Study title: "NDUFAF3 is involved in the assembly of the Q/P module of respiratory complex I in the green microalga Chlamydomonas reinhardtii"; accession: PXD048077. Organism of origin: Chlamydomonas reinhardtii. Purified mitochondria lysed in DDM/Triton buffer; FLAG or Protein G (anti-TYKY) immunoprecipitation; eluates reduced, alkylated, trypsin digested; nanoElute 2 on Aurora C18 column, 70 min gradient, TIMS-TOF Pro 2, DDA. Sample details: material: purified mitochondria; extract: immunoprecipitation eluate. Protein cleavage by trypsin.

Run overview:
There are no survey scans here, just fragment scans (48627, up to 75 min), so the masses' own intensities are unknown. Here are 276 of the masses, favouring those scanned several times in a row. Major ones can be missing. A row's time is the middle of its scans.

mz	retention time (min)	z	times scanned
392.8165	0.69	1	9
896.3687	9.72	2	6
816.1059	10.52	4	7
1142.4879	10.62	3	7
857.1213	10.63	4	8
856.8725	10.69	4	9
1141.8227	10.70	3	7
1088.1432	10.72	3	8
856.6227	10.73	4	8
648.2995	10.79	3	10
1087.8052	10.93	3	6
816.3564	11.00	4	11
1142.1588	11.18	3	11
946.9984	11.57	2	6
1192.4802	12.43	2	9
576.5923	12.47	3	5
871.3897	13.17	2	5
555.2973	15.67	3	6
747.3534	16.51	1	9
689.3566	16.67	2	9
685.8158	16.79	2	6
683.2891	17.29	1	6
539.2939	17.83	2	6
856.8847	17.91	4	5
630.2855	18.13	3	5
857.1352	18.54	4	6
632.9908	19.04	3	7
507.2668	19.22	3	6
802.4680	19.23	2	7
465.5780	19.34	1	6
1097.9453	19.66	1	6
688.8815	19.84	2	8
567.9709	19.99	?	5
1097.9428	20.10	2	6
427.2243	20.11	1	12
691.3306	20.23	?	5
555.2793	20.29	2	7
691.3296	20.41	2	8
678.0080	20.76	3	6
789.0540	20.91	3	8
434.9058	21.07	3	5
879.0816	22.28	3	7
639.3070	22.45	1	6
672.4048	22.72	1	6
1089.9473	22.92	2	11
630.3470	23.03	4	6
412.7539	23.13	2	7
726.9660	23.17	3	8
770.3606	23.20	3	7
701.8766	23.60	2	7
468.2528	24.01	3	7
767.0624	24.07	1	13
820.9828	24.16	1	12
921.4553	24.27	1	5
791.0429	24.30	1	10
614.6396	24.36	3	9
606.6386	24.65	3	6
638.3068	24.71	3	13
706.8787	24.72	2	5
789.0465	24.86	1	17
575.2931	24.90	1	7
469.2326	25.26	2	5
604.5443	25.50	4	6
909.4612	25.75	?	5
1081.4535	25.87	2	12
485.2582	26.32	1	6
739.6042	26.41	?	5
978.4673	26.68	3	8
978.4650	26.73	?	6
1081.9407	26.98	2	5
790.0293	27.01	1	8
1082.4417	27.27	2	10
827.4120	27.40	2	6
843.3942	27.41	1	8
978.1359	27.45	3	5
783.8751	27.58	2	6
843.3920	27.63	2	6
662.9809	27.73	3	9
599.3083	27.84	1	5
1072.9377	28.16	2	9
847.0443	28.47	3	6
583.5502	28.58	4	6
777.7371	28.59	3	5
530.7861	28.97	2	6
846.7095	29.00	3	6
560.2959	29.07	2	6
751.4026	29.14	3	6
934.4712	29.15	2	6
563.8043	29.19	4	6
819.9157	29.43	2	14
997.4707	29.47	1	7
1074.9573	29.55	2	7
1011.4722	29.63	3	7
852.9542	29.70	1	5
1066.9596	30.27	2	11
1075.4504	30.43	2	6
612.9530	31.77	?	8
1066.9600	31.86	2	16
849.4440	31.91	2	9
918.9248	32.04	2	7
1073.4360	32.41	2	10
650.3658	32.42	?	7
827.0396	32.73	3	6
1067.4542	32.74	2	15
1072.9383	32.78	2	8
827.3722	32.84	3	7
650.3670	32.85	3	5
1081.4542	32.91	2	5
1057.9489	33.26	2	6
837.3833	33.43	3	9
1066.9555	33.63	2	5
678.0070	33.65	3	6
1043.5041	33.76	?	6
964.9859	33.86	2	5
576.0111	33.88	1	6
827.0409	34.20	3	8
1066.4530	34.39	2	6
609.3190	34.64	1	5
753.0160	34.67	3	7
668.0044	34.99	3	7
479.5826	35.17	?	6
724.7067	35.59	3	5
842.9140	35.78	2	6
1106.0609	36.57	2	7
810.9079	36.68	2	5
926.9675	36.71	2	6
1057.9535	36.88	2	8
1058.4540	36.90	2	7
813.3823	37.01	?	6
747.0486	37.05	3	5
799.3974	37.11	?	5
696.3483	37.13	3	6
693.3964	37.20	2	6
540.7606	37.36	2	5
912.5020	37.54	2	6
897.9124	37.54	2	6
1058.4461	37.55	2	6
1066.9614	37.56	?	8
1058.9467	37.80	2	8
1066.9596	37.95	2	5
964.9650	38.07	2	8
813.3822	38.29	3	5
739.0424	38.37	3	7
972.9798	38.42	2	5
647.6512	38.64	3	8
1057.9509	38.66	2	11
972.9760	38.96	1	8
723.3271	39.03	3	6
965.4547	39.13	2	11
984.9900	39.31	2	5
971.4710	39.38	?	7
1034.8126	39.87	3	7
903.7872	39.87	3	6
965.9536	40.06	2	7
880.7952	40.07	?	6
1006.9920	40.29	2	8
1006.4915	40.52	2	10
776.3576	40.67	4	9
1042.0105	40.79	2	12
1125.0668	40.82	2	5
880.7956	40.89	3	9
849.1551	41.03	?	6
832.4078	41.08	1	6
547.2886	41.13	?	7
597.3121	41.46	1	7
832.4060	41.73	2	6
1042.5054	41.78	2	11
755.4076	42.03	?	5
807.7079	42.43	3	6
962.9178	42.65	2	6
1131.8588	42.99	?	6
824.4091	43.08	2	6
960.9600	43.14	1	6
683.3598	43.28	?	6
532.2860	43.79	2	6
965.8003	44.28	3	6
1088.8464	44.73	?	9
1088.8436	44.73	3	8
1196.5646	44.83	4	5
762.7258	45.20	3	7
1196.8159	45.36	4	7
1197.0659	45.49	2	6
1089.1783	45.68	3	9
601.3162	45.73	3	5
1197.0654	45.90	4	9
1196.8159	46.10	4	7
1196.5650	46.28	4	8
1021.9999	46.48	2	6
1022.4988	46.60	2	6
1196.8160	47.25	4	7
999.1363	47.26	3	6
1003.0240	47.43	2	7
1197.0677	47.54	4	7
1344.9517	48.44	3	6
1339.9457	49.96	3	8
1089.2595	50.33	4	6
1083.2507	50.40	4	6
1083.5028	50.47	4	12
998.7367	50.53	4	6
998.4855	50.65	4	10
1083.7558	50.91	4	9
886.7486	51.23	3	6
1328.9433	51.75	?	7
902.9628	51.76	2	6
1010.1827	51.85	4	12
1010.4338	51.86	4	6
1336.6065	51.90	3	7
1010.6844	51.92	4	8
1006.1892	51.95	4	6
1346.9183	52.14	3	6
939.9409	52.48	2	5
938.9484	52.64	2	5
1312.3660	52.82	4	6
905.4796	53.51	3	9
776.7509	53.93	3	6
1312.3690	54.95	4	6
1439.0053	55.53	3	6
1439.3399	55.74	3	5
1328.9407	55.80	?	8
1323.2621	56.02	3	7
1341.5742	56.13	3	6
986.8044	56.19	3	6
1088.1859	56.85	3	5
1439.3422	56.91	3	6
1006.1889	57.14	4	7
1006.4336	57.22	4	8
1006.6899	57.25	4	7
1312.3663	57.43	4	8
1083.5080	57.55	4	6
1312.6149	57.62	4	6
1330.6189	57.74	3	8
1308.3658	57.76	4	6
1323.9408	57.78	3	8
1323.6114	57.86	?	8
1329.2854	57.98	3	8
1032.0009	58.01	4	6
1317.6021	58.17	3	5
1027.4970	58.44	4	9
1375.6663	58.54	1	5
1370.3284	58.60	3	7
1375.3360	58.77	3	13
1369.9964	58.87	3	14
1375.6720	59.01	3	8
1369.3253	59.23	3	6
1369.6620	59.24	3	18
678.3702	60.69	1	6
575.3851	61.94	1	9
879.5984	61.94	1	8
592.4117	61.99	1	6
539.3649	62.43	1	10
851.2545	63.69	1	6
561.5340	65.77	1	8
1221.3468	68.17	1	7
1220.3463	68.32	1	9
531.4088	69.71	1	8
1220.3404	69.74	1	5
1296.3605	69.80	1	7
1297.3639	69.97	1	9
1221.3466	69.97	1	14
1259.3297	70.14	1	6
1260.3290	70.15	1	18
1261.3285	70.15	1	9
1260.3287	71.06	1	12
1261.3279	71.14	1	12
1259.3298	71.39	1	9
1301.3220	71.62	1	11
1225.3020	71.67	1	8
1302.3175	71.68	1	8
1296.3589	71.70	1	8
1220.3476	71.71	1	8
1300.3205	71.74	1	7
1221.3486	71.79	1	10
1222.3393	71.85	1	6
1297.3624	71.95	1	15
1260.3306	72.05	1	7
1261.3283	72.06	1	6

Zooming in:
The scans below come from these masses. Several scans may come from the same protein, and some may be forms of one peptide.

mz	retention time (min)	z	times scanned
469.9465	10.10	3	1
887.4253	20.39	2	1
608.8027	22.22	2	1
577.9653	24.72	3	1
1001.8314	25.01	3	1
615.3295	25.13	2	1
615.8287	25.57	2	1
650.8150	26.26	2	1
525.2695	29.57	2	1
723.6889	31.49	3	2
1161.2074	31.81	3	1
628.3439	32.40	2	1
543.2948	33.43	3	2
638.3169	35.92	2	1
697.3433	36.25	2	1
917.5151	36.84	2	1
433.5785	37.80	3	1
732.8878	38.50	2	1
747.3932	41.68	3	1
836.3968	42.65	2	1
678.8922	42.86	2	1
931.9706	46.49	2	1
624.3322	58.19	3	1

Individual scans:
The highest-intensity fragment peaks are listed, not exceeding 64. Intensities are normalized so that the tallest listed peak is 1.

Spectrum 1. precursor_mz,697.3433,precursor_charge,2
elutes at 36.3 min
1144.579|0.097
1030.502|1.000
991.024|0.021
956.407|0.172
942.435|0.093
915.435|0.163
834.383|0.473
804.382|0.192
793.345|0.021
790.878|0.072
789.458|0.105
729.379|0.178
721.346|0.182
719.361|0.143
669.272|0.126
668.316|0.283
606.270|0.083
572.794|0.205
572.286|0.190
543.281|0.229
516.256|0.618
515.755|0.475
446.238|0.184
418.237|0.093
Labelled peaks: y4 = 446.238; y5 = 606.270; y6 = 719.361; y7 = 834.383; y9 = 1030.502; y9^2 = 515.755; y8-H2O = 915.435
Matches:
1) SYLPVDLC(cam)AEAR	0.99
From: Phytoene synthase (CHLRE_03g194300v5, A0A2K3DYK3)

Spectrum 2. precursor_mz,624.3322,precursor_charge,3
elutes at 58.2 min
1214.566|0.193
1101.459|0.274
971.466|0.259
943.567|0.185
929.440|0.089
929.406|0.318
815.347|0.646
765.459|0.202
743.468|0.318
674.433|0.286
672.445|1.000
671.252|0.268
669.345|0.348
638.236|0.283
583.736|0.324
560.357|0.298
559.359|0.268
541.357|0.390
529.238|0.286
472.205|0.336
Labelled peaks: y5 = 559.359; y6 = 672.445; y9 = 943.567; b7 = 815.347; internal LDDQ = 472.205
Matches:
1) VLDDQDEIEAALATLVR	0.90
From: Uncharacterized protein (CHLRE_10g442150v5, A0A2K3DAK8)

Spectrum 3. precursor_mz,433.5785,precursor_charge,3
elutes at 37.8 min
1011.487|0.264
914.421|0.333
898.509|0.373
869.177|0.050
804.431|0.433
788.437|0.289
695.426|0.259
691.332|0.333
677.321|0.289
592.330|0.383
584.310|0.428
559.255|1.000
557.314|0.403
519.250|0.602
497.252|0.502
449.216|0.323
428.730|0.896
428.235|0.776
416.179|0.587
Labelled peaks: no ion series assigned
Matches: no reliable match

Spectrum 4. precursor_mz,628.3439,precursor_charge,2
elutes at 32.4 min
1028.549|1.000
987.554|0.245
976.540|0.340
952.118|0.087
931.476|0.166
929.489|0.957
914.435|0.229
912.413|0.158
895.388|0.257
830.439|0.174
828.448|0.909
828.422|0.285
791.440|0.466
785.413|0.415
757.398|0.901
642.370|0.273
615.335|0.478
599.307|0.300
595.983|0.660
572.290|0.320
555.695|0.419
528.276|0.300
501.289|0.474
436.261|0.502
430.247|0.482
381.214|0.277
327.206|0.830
Labelled peaks: y3 = 430.247; y4 = 501.289; y5 = 615.335; y7 = 757.398; y8 = 828.448; y9 = 929.489; y10 = 1028.549; b3 = 327.206
Matches:
1) NIVTAAANAPWK	0.99
From: EF-hand domain-containing protein (CHLRE_03g184250v5, A8IRG0)

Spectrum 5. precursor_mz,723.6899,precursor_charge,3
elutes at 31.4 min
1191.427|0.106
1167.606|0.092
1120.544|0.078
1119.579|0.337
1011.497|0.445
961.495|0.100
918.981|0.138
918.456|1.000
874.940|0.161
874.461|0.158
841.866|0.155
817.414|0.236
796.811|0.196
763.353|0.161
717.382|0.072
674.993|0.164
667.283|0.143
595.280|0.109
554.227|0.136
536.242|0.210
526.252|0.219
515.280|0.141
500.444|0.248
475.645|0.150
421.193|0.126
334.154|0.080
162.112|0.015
Labelled peaks: y7 = 874.461; y8 = 961.495; y10 = 1119.579; y15^2 = 817.414; y16^2 = 874.940; y17^2 = 918.456; y18^2 = 1011.497; b2 = 334.154; b3 = 421.193; b14^2 = 763.353
Matches:
1) FWSDTGDLKGTSTEEQLVR	0.90
From: EF-hand domain-containing protein (CHLRE_03g184250v5, A8IRG0)

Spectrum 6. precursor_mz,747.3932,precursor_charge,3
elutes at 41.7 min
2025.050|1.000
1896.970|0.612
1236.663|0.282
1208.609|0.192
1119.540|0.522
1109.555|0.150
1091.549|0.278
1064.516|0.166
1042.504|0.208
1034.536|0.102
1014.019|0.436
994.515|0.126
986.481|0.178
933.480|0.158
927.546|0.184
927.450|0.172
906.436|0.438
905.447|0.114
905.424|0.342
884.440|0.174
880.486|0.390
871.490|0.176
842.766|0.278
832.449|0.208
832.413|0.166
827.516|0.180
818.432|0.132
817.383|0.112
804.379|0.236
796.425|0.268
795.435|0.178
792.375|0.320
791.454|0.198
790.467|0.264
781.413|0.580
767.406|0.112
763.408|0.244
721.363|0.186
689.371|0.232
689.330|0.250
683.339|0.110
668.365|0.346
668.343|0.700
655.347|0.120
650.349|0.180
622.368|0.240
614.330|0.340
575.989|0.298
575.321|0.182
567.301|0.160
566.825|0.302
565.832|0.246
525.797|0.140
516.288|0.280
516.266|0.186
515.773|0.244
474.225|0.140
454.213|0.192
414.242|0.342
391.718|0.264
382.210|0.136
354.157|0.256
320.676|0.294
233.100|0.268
Labelled peaks: y6 = 689.371; y7 = 804.379; y8 = 905.424; y10 = 1119.540; b5 = 382.210; b8 = 668.343; b9 = 781.413; b10 = 880.486; b14 = 1236.663; y9-H2O = 986.481; y14-H2O^2 = 721.363; b9-H2O = 763.408
Matches:
1) LPGGGANTLVAVADVTDSAQVER	0.90
From: Ketoreductase domain-containing protein (CHLRE_01g028600v5, A8HQC2)

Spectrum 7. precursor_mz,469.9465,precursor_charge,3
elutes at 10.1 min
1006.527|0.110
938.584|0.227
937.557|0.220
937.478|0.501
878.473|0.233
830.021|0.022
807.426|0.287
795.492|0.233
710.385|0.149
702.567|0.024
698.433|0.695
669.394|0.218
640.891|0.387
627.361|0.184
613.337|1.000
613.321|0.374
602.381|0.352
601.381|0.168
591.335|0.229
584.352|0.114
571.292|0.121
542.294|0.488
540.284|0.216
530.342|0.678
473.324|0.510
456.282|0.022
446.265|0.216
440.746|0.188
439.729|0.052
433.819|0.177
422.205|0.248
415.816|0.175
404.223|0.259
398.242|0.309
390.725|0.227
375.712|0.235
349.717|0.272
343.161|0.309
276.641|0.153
Labelled peaks: y4 = 473.324; y5 = 530.342; y6 = 601.381; y7 = 698.433; y7^2 = 349.717; y8 = 795.492; y8^2 = 398.242; y10 = 937.557; y14^3 = 446.265; b4 = 343.161; b6 = 542.294; b7 = 613.337; b8 = 710.385; b9 = 807.426; b9^2 = 404.223; b10 = 878.473; b12 = 1006.527; y6-NH3 = 584.352
Matches:
1) AGVDKAAPPAGAVKR	0.90
From: Uncharacterized protein (CHLRE_08g382950v5, A8IZ27)

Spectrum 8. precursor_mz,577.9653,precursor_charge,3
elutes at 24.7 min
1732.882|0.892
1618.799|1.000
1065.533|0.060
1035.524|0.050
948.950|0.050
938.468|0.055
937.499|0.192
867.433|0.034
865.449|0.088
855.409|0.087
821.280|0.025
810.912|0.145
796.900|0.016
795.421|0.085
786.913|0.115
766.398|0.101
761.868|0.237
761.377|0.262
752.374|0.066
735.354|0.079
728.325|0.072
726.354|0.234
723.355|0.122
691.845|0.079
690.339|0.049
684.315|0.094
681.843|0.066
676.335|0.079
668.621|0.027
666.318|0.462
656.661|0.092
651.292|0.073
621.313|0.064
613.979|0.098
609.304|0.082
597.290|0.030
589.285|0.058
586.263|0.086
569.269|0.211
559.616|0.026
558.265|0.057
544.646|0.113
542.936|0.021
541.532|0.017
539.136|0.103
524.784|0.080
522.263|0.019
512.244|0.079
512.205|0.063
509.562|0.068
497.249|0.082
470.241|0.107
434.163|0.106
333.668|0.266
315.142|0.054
Labelled peaks: y4 = 512.244; y5 = 569.269; y6 = 666.318; y6^2 = 333.668; y8 = 865.449; y10 = 1065.533; y11^2 = 597.290; y12^2 = 690.339; y14^2 = 761.377; y15 = 1618.799; b8 = 867.433; b9 = 938.468; y14-H2O^2 = 752.374; b10-H2O^2 = 524.784
Matches:
1) LPAAWQEAAKPGSSYR	0.99
From: EF-hand domain-containing protein (CHLRE_03g184250v5, A8IRG0)

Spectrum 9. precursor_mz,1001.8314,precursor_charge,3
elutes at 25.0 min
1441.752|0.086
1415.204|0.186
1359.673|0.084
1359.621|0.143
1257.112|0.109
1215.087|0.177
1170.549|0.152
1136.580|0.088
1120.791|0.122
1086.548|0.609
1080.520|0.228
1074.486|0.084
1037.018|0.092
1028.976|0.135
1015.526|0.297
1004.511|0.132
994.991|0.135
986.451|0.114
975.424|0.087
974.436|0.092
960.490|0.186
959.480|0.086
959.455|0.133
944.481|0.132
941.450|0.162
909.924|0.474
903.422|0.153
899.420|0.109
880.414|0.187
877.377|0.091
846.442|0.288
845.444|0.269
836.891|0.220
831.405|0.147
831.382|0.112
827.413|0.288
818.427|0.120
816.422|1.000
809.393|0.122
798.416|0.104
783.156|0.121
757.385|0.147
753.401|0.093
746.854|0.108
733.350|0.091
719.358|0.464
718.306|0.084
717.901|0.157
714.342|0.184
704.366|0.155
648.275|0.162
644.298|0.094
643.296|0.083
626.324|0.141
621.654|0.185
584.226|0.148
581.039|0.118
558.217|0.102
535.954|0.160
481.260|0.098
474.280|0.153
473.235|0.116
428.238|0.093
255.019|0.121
Labelled peaks: y7 = 719.358; y8 = 816.422; y9 = 944.481; y10 = 1015.526; y11 = 1086.548; y14 = 1441.752; y23^2 = 1136.580; b5 = 473.235; b9 = 845.444; y8-H2O = 798.416; y26-H2O^2 = 1257.112; b7-H2O = 643.296; b7-NH3 = 644.298; b8-H2O = 714.342; b9-H2O = 827.413; b9 13C = 846.442
Matches:
1) ASVNTSTAISSSQDAAAQQVAAQPSSAEVAR	0.90
From: Uncharacterized protein (CHLRE_10g442150v5, A0A2K3DAK8)

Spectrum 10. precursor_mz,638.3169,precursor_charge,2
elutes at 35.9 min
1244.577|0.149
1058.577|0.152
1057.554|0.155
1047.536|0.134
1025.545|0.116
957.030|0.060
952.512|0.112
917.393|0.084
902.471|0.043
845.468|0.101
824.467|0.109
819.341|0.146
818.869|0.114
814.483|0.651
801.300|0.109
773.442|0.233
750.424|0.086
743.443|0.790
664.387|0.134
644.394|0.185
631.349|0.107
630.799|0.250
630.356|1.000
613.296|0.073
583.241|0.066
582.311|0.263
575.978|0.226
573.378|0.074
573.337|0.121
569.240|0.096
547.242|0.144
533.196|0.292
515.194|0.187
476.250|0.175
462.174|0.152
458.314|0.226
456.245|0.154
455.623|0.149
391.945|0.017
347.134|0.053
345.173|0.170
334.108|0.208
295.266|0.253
Labelled peaks: y4 = 458.314; y5 = 573.337; y6 = 630.356; y7 = 743.443; y8 = 814.483; y10 = 1057.554; b3 = 334.108; b4 = 462.174; b5 = 533.196; b5-H2O = 515.194; b8-NH3 = 801.300
Matches:
1) SMDQALGDLVAR	0.90
From: Uncharacterized protein (CHLRE_05g237600v5, A0A2K3DSX4)

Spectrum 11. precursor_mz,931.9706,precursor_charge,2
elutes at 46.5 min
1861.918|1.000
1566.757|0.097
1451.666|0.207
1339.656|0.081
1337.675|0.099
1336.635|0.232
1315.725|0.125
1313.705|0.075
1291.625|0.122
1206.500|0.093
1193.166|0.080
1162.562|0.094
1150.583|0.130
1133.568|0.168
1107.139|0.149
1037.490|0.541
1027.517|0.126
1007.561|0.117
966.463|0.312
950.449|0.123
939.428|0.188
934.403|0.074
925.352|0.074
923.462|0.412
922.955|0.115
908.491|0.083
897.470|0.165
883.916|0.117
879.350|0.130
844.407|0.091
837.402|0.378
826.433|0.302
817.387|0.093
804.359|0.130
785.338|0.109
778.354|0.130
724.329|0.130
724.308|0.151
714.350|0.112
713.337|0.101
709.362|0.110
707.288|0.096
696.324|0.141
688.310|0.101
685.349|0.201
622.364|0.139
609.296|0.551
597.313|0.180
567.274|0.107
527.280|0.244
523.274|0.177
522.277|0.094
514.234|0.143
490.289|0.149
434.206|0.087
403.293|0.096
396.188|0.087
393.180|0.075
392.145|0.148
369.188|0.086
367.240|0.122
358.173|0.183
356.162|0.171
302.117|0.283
Labelled peaks: y4 = 522.277; y5 = 609.296; y6 = 724.329; y7 = 837.402; y8 = 966.463; y9 = 1037.490; y10 = 1150.583; y12 = 1336.635; y13 = 1451.666; b5 = 527.280; b7 = 713.337; b8 = 826.433; b9 = 897.470; y3-NH3 = 358.173; y6-NH3 = 707.288; y10-NH3 = 1133.568; b6-NH3 = 567.274; b7-NH3 = 696.324; a7 = 685.349; parent-H2O^2 = 922.955; parent-NH3^2 = 923.462
Matches:
1) QAVLDGELAELDSFEAR	0.90
From: Uncharacterized protein (CHLRE_01g009800v5, A8JCZ9)

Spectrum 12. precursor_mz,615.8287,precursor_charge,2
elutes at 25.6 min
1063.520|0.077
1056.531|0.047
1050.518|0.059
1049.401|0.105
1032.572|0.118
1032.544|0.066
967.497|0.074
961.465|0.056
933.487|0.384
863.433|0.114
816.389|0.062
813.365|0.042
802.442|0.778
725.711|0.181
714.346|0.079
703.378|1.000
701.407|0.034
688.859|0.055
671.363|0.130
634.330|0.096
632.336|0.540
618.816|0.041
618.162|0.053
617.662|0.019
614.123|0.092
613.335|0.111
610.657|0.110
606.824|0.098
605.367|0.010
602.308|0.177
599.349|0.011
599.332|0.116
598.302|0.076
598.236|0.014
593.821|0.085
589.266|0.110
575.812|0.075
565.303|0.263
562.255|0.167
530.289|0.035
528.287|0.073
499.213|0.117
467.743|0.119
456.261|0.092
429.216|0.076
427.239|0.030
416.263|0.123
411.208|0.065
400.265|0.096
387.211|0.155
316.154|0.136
Labelled peaks: y4 = 416.263; y6 = 632.336; y7 = 703.378; y8 = 802.442; y9 = 933.487; y10 = 1032.544; y11^2 = 565.303; b4 = 429.216; b5 = 528.287; b6 = 599.332; b11 = 1056.531; b4-H2O = 411.208; b10-H2O = 967.497; parent-H2O^2 = 606.824; internal PVMV = 427.239
Matches:
1) TPVMVATDVAAR	0.99
From: RNA helicase (CHLRE_10g427700v5, A0A2K3D9L7)

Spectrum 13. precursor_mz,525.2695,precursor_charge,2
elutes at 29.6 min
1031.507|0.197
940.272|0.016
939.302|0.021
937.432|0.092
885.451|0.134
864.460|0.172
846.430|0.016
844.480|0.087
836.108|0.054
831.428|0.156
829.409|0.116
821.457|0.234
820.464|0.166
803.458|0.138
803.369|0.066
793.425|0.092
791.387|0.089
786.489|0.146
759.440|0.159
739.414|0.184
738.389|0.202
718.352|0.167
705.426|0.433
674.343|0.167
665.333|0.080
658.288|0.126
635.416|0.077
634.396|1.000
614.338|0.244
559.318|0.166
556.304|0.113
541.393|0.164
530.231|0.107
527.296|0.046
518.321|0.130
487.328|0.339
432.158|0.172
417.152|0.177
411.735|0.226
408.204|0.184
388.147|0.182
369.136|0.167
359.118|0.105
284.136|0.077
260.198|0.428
Labelled peaks: y2 = 260.198; y4 = 487.328; y5 = 634.396; y6 = 705.426; y7 = 820.464; b7-H2O = 658.288
Matches:
1) GGDDAFINIK	0.99
From: Parkin-co-regulated gene product (PACRG, B1B601)

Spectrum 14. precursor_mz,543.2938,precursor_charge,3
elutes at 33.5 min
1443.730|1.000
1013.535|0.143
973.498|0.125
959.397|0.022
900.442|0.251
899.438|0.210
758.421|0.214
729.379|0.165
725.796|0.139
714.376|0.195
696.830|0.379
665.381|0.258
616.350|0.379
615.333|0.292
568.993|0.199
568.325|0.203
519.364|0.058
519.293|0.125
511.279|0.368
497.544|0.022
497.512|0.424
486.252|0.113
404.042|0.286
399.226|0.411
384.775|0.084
Labelled peaks: y4 = 519.293; y5 = 616.350; y8 = 973.498; y10^2 = 615.333; y12 = 1443.730; b4 = 399.226; b8 = 899.438
Matches:
1) ALDVQKDELPVWSK	0.90
From: Parkin-co-regulated gene product (PACRG, B1B601)

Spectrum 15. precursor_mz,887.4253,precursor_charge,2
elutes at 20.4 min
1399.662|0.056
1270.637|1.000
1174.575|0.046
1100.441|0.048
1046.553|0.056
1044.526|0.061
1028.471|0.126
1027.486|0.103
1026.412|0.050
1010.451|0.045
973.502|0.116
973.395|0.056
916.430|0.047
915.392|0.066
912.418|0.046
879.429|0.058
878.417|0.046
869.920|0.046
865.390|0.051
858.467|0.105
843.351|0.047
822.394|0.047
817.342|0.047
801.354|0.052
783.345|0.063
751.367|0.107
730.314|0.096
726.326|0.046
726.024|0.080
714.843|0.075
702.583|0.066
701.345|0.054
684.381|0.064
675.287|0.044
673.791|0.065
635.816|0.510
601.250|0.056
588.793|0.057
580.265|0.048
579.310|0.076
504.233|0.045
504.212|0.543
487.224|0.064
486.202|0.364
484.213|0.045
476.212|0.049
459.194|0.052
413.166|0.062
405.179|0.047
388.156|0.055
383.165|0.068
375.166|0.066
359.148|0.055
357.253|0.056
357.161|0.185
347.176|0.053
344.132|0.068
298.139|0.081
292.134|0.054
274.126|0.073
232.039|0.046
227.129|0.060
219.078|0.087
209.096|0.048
Labelled peaks: y3 = 357.253; y9 = 858.467; y10 = 973.502; y11 = 1044.526; y13 = 1270.637; y13^2 = 635.816; y14 = 1399.662; b3 = 274.126; b4 = 375.166; b5 = 504.212; b7 = 730.314; b8 = 801.354; y11-NH3 = 1027.486; b4-H2O = 357.161; b5-H2O = 486.202; b8-H2O = 783.345; a4 = 347.176; parent-H2O^2 = 878.417; internal PEA = 298.139; internal PEAD = 413.166; internal PEADTS = 601.250
Matches:
1) MAATEPEADTSGNAALPK	0.90
From: Uncharacterized protein (CHLRE_05g237600v5, A0A2K3DSX4)

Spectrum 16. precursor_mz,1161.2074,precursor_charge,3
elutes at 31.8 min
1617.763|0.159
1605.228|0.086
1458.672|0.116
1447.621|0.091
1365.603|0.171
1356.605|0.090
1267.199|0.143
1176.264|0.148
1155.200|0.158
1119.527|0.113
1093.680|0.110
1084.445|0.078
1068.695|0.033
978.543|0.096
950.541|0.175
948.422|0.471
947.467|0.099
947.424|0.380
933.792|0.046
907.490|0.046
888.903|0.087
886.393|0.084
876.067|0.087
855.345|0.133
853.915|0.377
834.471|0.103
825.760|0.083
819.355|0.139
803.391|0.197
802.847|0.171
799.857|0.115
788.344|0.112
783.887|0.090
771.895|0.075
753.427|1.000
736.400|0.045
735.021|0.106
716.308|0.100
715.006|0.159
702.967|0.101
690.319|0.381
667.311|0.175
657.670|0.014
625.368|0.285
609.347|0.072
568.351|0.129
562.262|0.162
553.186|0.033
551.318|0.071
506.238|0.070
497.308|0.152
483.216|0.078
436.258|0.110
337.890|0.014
Labelled peaks: y6 = 562.262; y7 = 690.319; y8 = 819.355; y10 = 947.424; y14^2 = 667.311; y16 = 1447.621; y17^2 = 788.344; b5 = 497.308; b6 = 568.351; b7 = 625.368; b8 = 753.427; b10 = 907.490; b11 = 978.543; y30-NH3^2 = 1356.605; y35-NH3^2 = 1605.228; b6-NH3 = 551.318; b8-NH3 = 736.400; a11 = 950.541; parent-H2O^3 = 1155.200
Matches:
1) AALLQAGQPGADAADEGLGAEQGGSEGLGAEQGGSEGR	0.90
From: Uncharacterized protein (CHLRE_05g237600v5, A0A2K3DSX4)

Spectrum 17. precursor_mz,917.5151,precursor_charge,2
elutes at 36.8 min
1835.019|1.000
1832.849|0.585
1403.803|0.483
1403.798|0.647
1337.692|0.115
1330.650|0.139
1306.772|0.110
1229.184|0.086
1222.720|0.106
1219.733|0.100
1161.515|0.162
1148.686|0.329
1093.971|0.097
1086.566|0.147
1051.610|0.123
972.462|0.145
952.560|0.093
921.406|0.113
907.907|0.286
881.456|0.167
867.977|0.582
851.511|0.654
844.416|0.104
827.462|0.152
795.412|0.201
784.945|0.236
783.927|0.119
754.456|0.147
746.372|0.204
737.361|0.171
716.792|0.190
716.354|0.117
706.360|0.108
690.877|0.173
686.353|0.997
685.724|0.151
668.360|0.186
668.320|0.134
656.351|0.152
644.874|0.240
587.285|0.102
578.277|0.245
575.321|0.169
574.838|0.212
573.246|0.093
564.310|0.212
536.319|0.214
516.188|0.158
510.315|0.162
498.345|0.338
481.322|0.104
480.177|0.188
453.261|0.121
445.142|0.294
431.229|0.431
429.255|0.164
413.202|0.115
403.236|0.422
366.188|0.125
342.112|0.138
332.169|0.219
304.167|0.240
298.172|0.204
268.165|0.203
Labelled peaks: y4 = 498.345; y7 = 754.456; y8 = 851.511; y9 = 952.560; y10 = 1051.610; y11 = 1148.686; y11^2 = 574.838; y12 = 1219.733; y13 = 1306.772; y14 = 1403.803; y15^2 = 783.927; y17^2 = 867.977; b3 = 268.165; b4 = 431.229; b7 = 686.353; y4-NH3 = 481.322; y13-H2O^2 = 644.874; a4 = 403.236; internal PAYPSA = 587.285
Matches:
1) VPAYPSAPVTPAGQPLLR	0.99
From: Uncharacterized protein (CHLRE_10g442150v5, A0A2K3DAK8)

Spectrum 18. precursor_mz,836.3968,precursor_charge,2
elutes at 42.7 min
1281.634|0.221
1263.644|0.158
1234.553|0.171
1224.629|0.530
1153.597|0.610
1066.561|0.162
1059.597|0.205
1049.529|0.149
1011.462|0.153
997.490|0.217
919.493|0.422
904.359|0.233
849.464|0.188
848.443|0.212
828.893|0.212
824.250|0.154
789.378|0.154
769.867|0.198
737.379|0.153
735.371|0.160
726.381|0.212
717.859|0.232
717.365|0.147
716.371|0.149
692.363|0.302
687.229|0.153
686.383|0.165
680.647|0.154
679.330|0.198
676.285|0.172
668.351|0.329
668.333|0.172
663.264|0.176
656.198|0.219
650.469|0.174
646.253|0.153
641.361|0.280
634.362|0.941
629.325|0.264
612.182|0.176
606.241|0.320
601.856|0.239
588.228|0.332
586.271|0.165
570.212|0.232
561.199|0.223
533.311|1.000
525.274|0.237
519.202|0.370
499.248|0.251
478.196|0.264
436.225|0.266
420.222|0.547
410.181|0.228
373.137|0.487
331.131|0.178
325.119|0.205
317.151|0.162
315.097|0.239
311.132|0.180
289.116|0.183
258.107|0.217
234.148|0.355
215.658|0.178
Labelled peaks: y2 = 234.148; y3 = 420.222; y4 = 533.311; y5 = 634.362; y7 = 848.443; y8 = 919.493; y9 = 1066.561; y10 = 1153.597; y11 = 1224.629; y12 = 1281.634; y14^2 = 735.371; b6 = 519.202; b7 = 606.241; y9-NH3 = 1049.529; y9-NH3^2 = 525.274; y12-H2O = 1263.644; b4-H2O = 373.137; b7-H2O = 588.228; b13-H2O = 1234.553
Matches:
1) DSSTGASFADVTLWSK	0.99
From: Uncharacterized protein (CHLRE_02g090050v5, A0A2K3E167)

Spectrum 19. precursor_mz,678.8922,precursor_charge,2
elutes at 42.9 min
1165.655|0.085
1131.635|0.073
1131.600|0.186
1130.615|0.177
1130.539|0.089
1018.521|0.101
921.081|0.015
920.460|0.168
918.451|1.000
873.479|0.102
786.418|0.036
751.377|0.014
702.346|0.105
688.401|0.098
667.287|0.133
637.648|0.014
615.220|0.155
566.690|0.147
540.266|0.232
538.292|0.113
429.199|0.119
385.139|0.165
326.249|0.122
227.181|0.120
Labelled peaks: no ion series assigned
Matches: unassigned

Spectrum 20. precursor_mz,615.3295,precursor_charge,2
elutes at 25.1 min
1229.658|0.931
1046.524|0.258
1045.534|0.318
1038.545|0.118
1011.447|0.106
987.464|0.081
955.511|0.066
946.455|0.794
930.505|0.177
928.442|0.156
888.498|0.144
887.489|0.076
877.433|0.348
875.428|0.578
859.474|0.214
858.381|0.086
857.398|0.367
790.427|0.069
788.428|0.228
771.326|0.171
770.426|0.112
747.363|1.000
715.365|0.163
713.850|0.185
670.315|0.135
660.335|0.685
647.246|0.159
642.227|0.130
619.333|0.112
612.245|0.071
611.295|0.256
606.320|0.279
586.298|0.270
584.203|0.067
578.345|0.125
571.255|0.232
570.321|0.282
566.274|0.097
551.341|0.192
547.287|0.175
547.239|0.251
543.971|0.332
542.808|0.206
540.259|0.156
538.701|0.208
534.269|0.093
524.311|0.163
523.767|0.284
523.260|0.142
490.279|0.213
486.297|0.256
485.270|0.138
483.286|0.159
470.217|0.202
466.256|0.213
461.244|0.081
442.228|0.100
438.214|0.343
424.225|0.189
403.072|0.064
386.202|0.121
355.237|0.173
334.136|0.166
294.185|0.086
Labelled peaks: y5 = 547.239; y6 = 660.335; y7 = 747.363; y8 = 875.428; y8^2 = 438.214; y9 = 946.455; y10 = 1045.534; y10^2 = 523.260; b4 = 355.237; b5 = 483.286; b6 = 570.321; y8-H2O = 857.398; y8-NH3 = 858.381; y9-H2O = 928.442; parent-H2O^2 = 606.320; internal VAQS = 386.202
Matches:
1) LAVAQSLDDAAR	0.99
From: Uncharacterized protein (CHLRE_10g442150v5, A0A2K3DAK8)

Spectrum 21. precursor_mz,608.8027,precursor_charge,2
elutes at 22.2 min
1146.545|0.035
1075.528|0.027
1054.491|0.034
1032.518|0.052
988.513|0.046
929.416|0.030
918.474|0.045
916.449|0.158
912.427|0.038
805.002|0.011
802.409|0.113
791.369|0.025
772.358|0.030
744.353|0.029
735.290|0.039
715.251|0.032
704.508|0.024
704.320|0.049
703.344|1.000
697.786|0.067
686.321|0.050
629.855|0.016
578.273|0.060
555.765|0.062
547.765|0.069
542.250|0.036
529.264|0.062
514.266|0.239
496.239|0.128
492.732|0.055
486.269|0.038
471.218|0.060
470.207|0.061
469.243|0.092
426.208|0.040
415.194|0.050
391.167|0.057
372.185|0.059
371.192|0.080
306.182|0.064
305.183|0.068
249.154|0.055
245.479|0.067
Labelled peaks: y3 = 305.183; y6 = 703.344; y7 = 802.409; y8 = 916.449; b5 = 415.194; b6 = 514.266; b9 = 912.427; y6-NH3 = 686.321; a6 = 486.269; internal PDWA = 470.207
Matches:
1) AASANVPDWASK	0.80
From: EF-hand domain-containing protein (CHLRE_03g184250v5, A8IRG0), if the peptide is right

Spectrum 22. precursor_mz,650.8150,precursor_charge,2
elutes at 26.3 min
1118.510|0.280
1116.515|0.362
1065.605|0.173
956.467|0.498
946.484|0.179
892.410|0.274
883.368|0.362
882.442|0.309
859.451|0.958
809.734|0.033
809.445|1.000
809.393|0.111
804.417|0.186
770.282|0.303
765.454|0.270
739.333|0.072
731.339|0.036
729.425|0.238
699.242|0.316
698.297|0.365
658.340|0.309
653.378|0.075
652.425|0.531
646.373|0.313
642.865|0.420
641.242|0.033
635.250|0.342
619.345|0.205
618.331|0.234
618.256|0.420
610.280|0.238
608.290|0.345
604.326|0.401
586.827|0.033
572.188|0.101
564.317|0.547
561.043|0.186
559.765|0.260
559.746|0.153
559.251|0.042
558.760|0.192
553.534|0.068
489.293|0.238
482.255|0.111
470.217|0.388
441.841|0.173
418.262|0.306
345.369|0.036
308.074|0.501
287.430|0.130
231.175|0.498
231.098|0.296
Labelled peaks: y4 = 418.262; y6 = 646.373; y7 = 809.445; y8 = 956.467; y9 = 1116.515; y9^2 = 558.760; b6 = 770.282; b7 = 883.368
Matches:
1) AIC(cam)M(ox)YDIVTAK	0.99
From: HIG1 domain-containing protein (CHLRE_02g112650v5, A0A2K3E357)

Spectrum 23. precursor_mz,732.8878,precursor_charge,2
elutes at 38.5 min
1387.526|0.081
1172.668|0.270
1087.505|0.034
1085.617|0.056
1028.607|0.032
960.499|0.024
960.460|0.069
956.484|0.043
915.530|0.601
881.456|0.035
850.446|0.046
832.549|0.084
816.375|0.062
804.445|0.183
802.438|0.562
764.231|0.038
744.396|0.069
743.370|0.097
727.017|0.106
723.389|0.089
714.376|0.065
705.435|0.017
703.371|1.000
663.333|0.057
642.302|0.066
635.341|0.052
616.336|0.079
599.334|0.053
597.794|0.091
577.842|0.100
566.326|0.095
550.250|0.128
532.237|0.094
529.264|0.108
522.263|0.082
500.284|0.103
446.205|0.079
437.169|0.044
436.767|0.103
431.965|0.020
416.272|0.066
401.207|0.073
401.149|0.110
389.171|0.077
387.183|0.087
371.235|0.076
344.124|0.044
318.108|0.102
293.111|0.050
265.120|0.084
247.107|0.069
Labelled peaks: y5 = 616.336; y6 = 703.371; y7 = 802.438; y8 = 915.530; y9 = 1028.607; y10 = 1085.617; y11 = 1172.668; b2 = 293.111; b4 = 437.169; b5 = 550.250; b6 = 663.333; b5-H2O = 532.237; b7-H2O = 744.396; b9-H2O = 960.460; a2 = 265.120; a6 = 635.341
Matches:
1) EYSGLLVSEALQR	0.99
From: Uncharacterized protein (CHLRE_17g704901v5, A8IPS3)

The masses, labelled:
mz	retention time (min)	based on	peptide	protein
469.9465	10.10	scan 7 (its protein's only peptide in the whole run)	AGVDKAAPPAGAVKR	Uncharacterized protein (A8IZ27) (rests on one peptide)
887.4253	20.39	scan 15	MAATEPEADTSGNAALPK	Uncharacterized protein (A0A2K3DSX4)
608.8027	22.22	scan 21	AASANVPDWASK (uncertain)	EF-hand domain-containing protein (A8IRG0), if the peptide is right
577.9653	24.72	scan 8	LPAAWQEAAKPGSSYR	EF-hand domain-containing protein (A8IRG0)
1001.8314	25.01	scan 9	ASVNTSTAISSSQDAAAQQVAAQPSSAEVAR	Uncharacterized protein (A0A2K3DAK8)
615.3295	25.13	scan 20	LAVAQSLDDAAR	Uncharacterized protein (A0A2K3DAK8)
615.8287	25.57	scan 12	TPVMVATDVAAR	RNA helicase (A0A2K3D9L7)
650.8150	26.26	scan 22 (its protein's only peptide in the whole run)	AIC(cam)M(ox)YDIVTAK	HIG1 domain-containing protein (A0A2K3E357) (rests on one peptide)
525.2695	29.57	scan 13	GGDDAFINIK	PACRG
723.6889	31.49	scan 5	FWSDTGDLKGTSTEEQLVR	EF-hand domain-containing protein (A8IRG0)
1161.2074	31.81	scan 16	AALLQAGQPGADAADEGLGAEQGGSEGLGAEQGGSEGR	Uncharacterized protein (A0A2K3DSX4)
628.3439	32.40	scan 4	NIVTAAANAPWK	EF-hand domain-containing protein (A8IRG0)
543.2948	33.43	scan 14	ALDVQKDELPVWSK	PACRG
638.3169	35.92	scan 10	SMDQALGDLVAR	Uncharacterized protein (A0A2K3DSX4)
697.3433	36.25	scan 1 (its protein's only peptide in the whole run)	SYLPVDLC(cam)AEAR	Phytoene synthase (A0A2K3DYK3) (rests on one peptide)
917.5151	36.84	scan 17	VPAYPSAPVTPAGQPLLR	Uncharacterized protein (A0A2K3DAK8)
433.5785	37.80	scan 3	unassigned	-
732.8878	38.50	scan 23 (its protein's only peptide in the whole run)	EYSGLLVSEALQR	Uncharacterized protein (A8IPS3) (rests on one peptide)
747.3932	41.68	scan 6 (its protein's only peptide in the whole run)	LPGGGANTLVAVADVTDSAQVER	Ketoreductase domain-containing protein (A8HQC2) (rests on one peptide)
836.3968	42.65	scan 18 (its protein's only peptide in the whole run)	DSSTGASFADVTLWSK	Uncharacterized protein (A0A2K3E167) (rests on one peptide)
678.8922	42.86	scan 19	unassigned	-
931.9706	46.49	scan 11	QAVLDGELAELDSFEAR	Uncharacterized protein (A8JCZ9)
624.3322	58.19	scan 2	VLDDQDEIEAALATLVR	Uncharacterized protein (A0A2K3DAK8)

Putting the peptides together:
- Scans 2, 9, 17 and 20: 4 peptides of Uncharacterized protein (CHLRE_10g442150v5, A0A2K3DAK8). These scans cover residues 115-132, 217-247, 644-655 and 665-681 of its 690 residues.
- Scans 4, 5 and 8: 3 peptides of EF-hand domain-containing protein (CHLRE_03g184250v5, A8IRG0). These scans cover residues 44-59 and 116-146 of its 241 residues. Scan 21 may belong here too.
- Scans 10, 15 and 16: 3 peptides of Uncharacterized protein (CHLRE_05g237600v5, A0A2K3DSX4). These scans cover residues 11-22, 458-475 and 648-685 of its 982 residues.
- Scans 13 and 14: 2 peptides of Parkin-co-regulated gene product (PACRG, B1B601). These scans cover residues 51-64 and 285-294 of its 307 residues.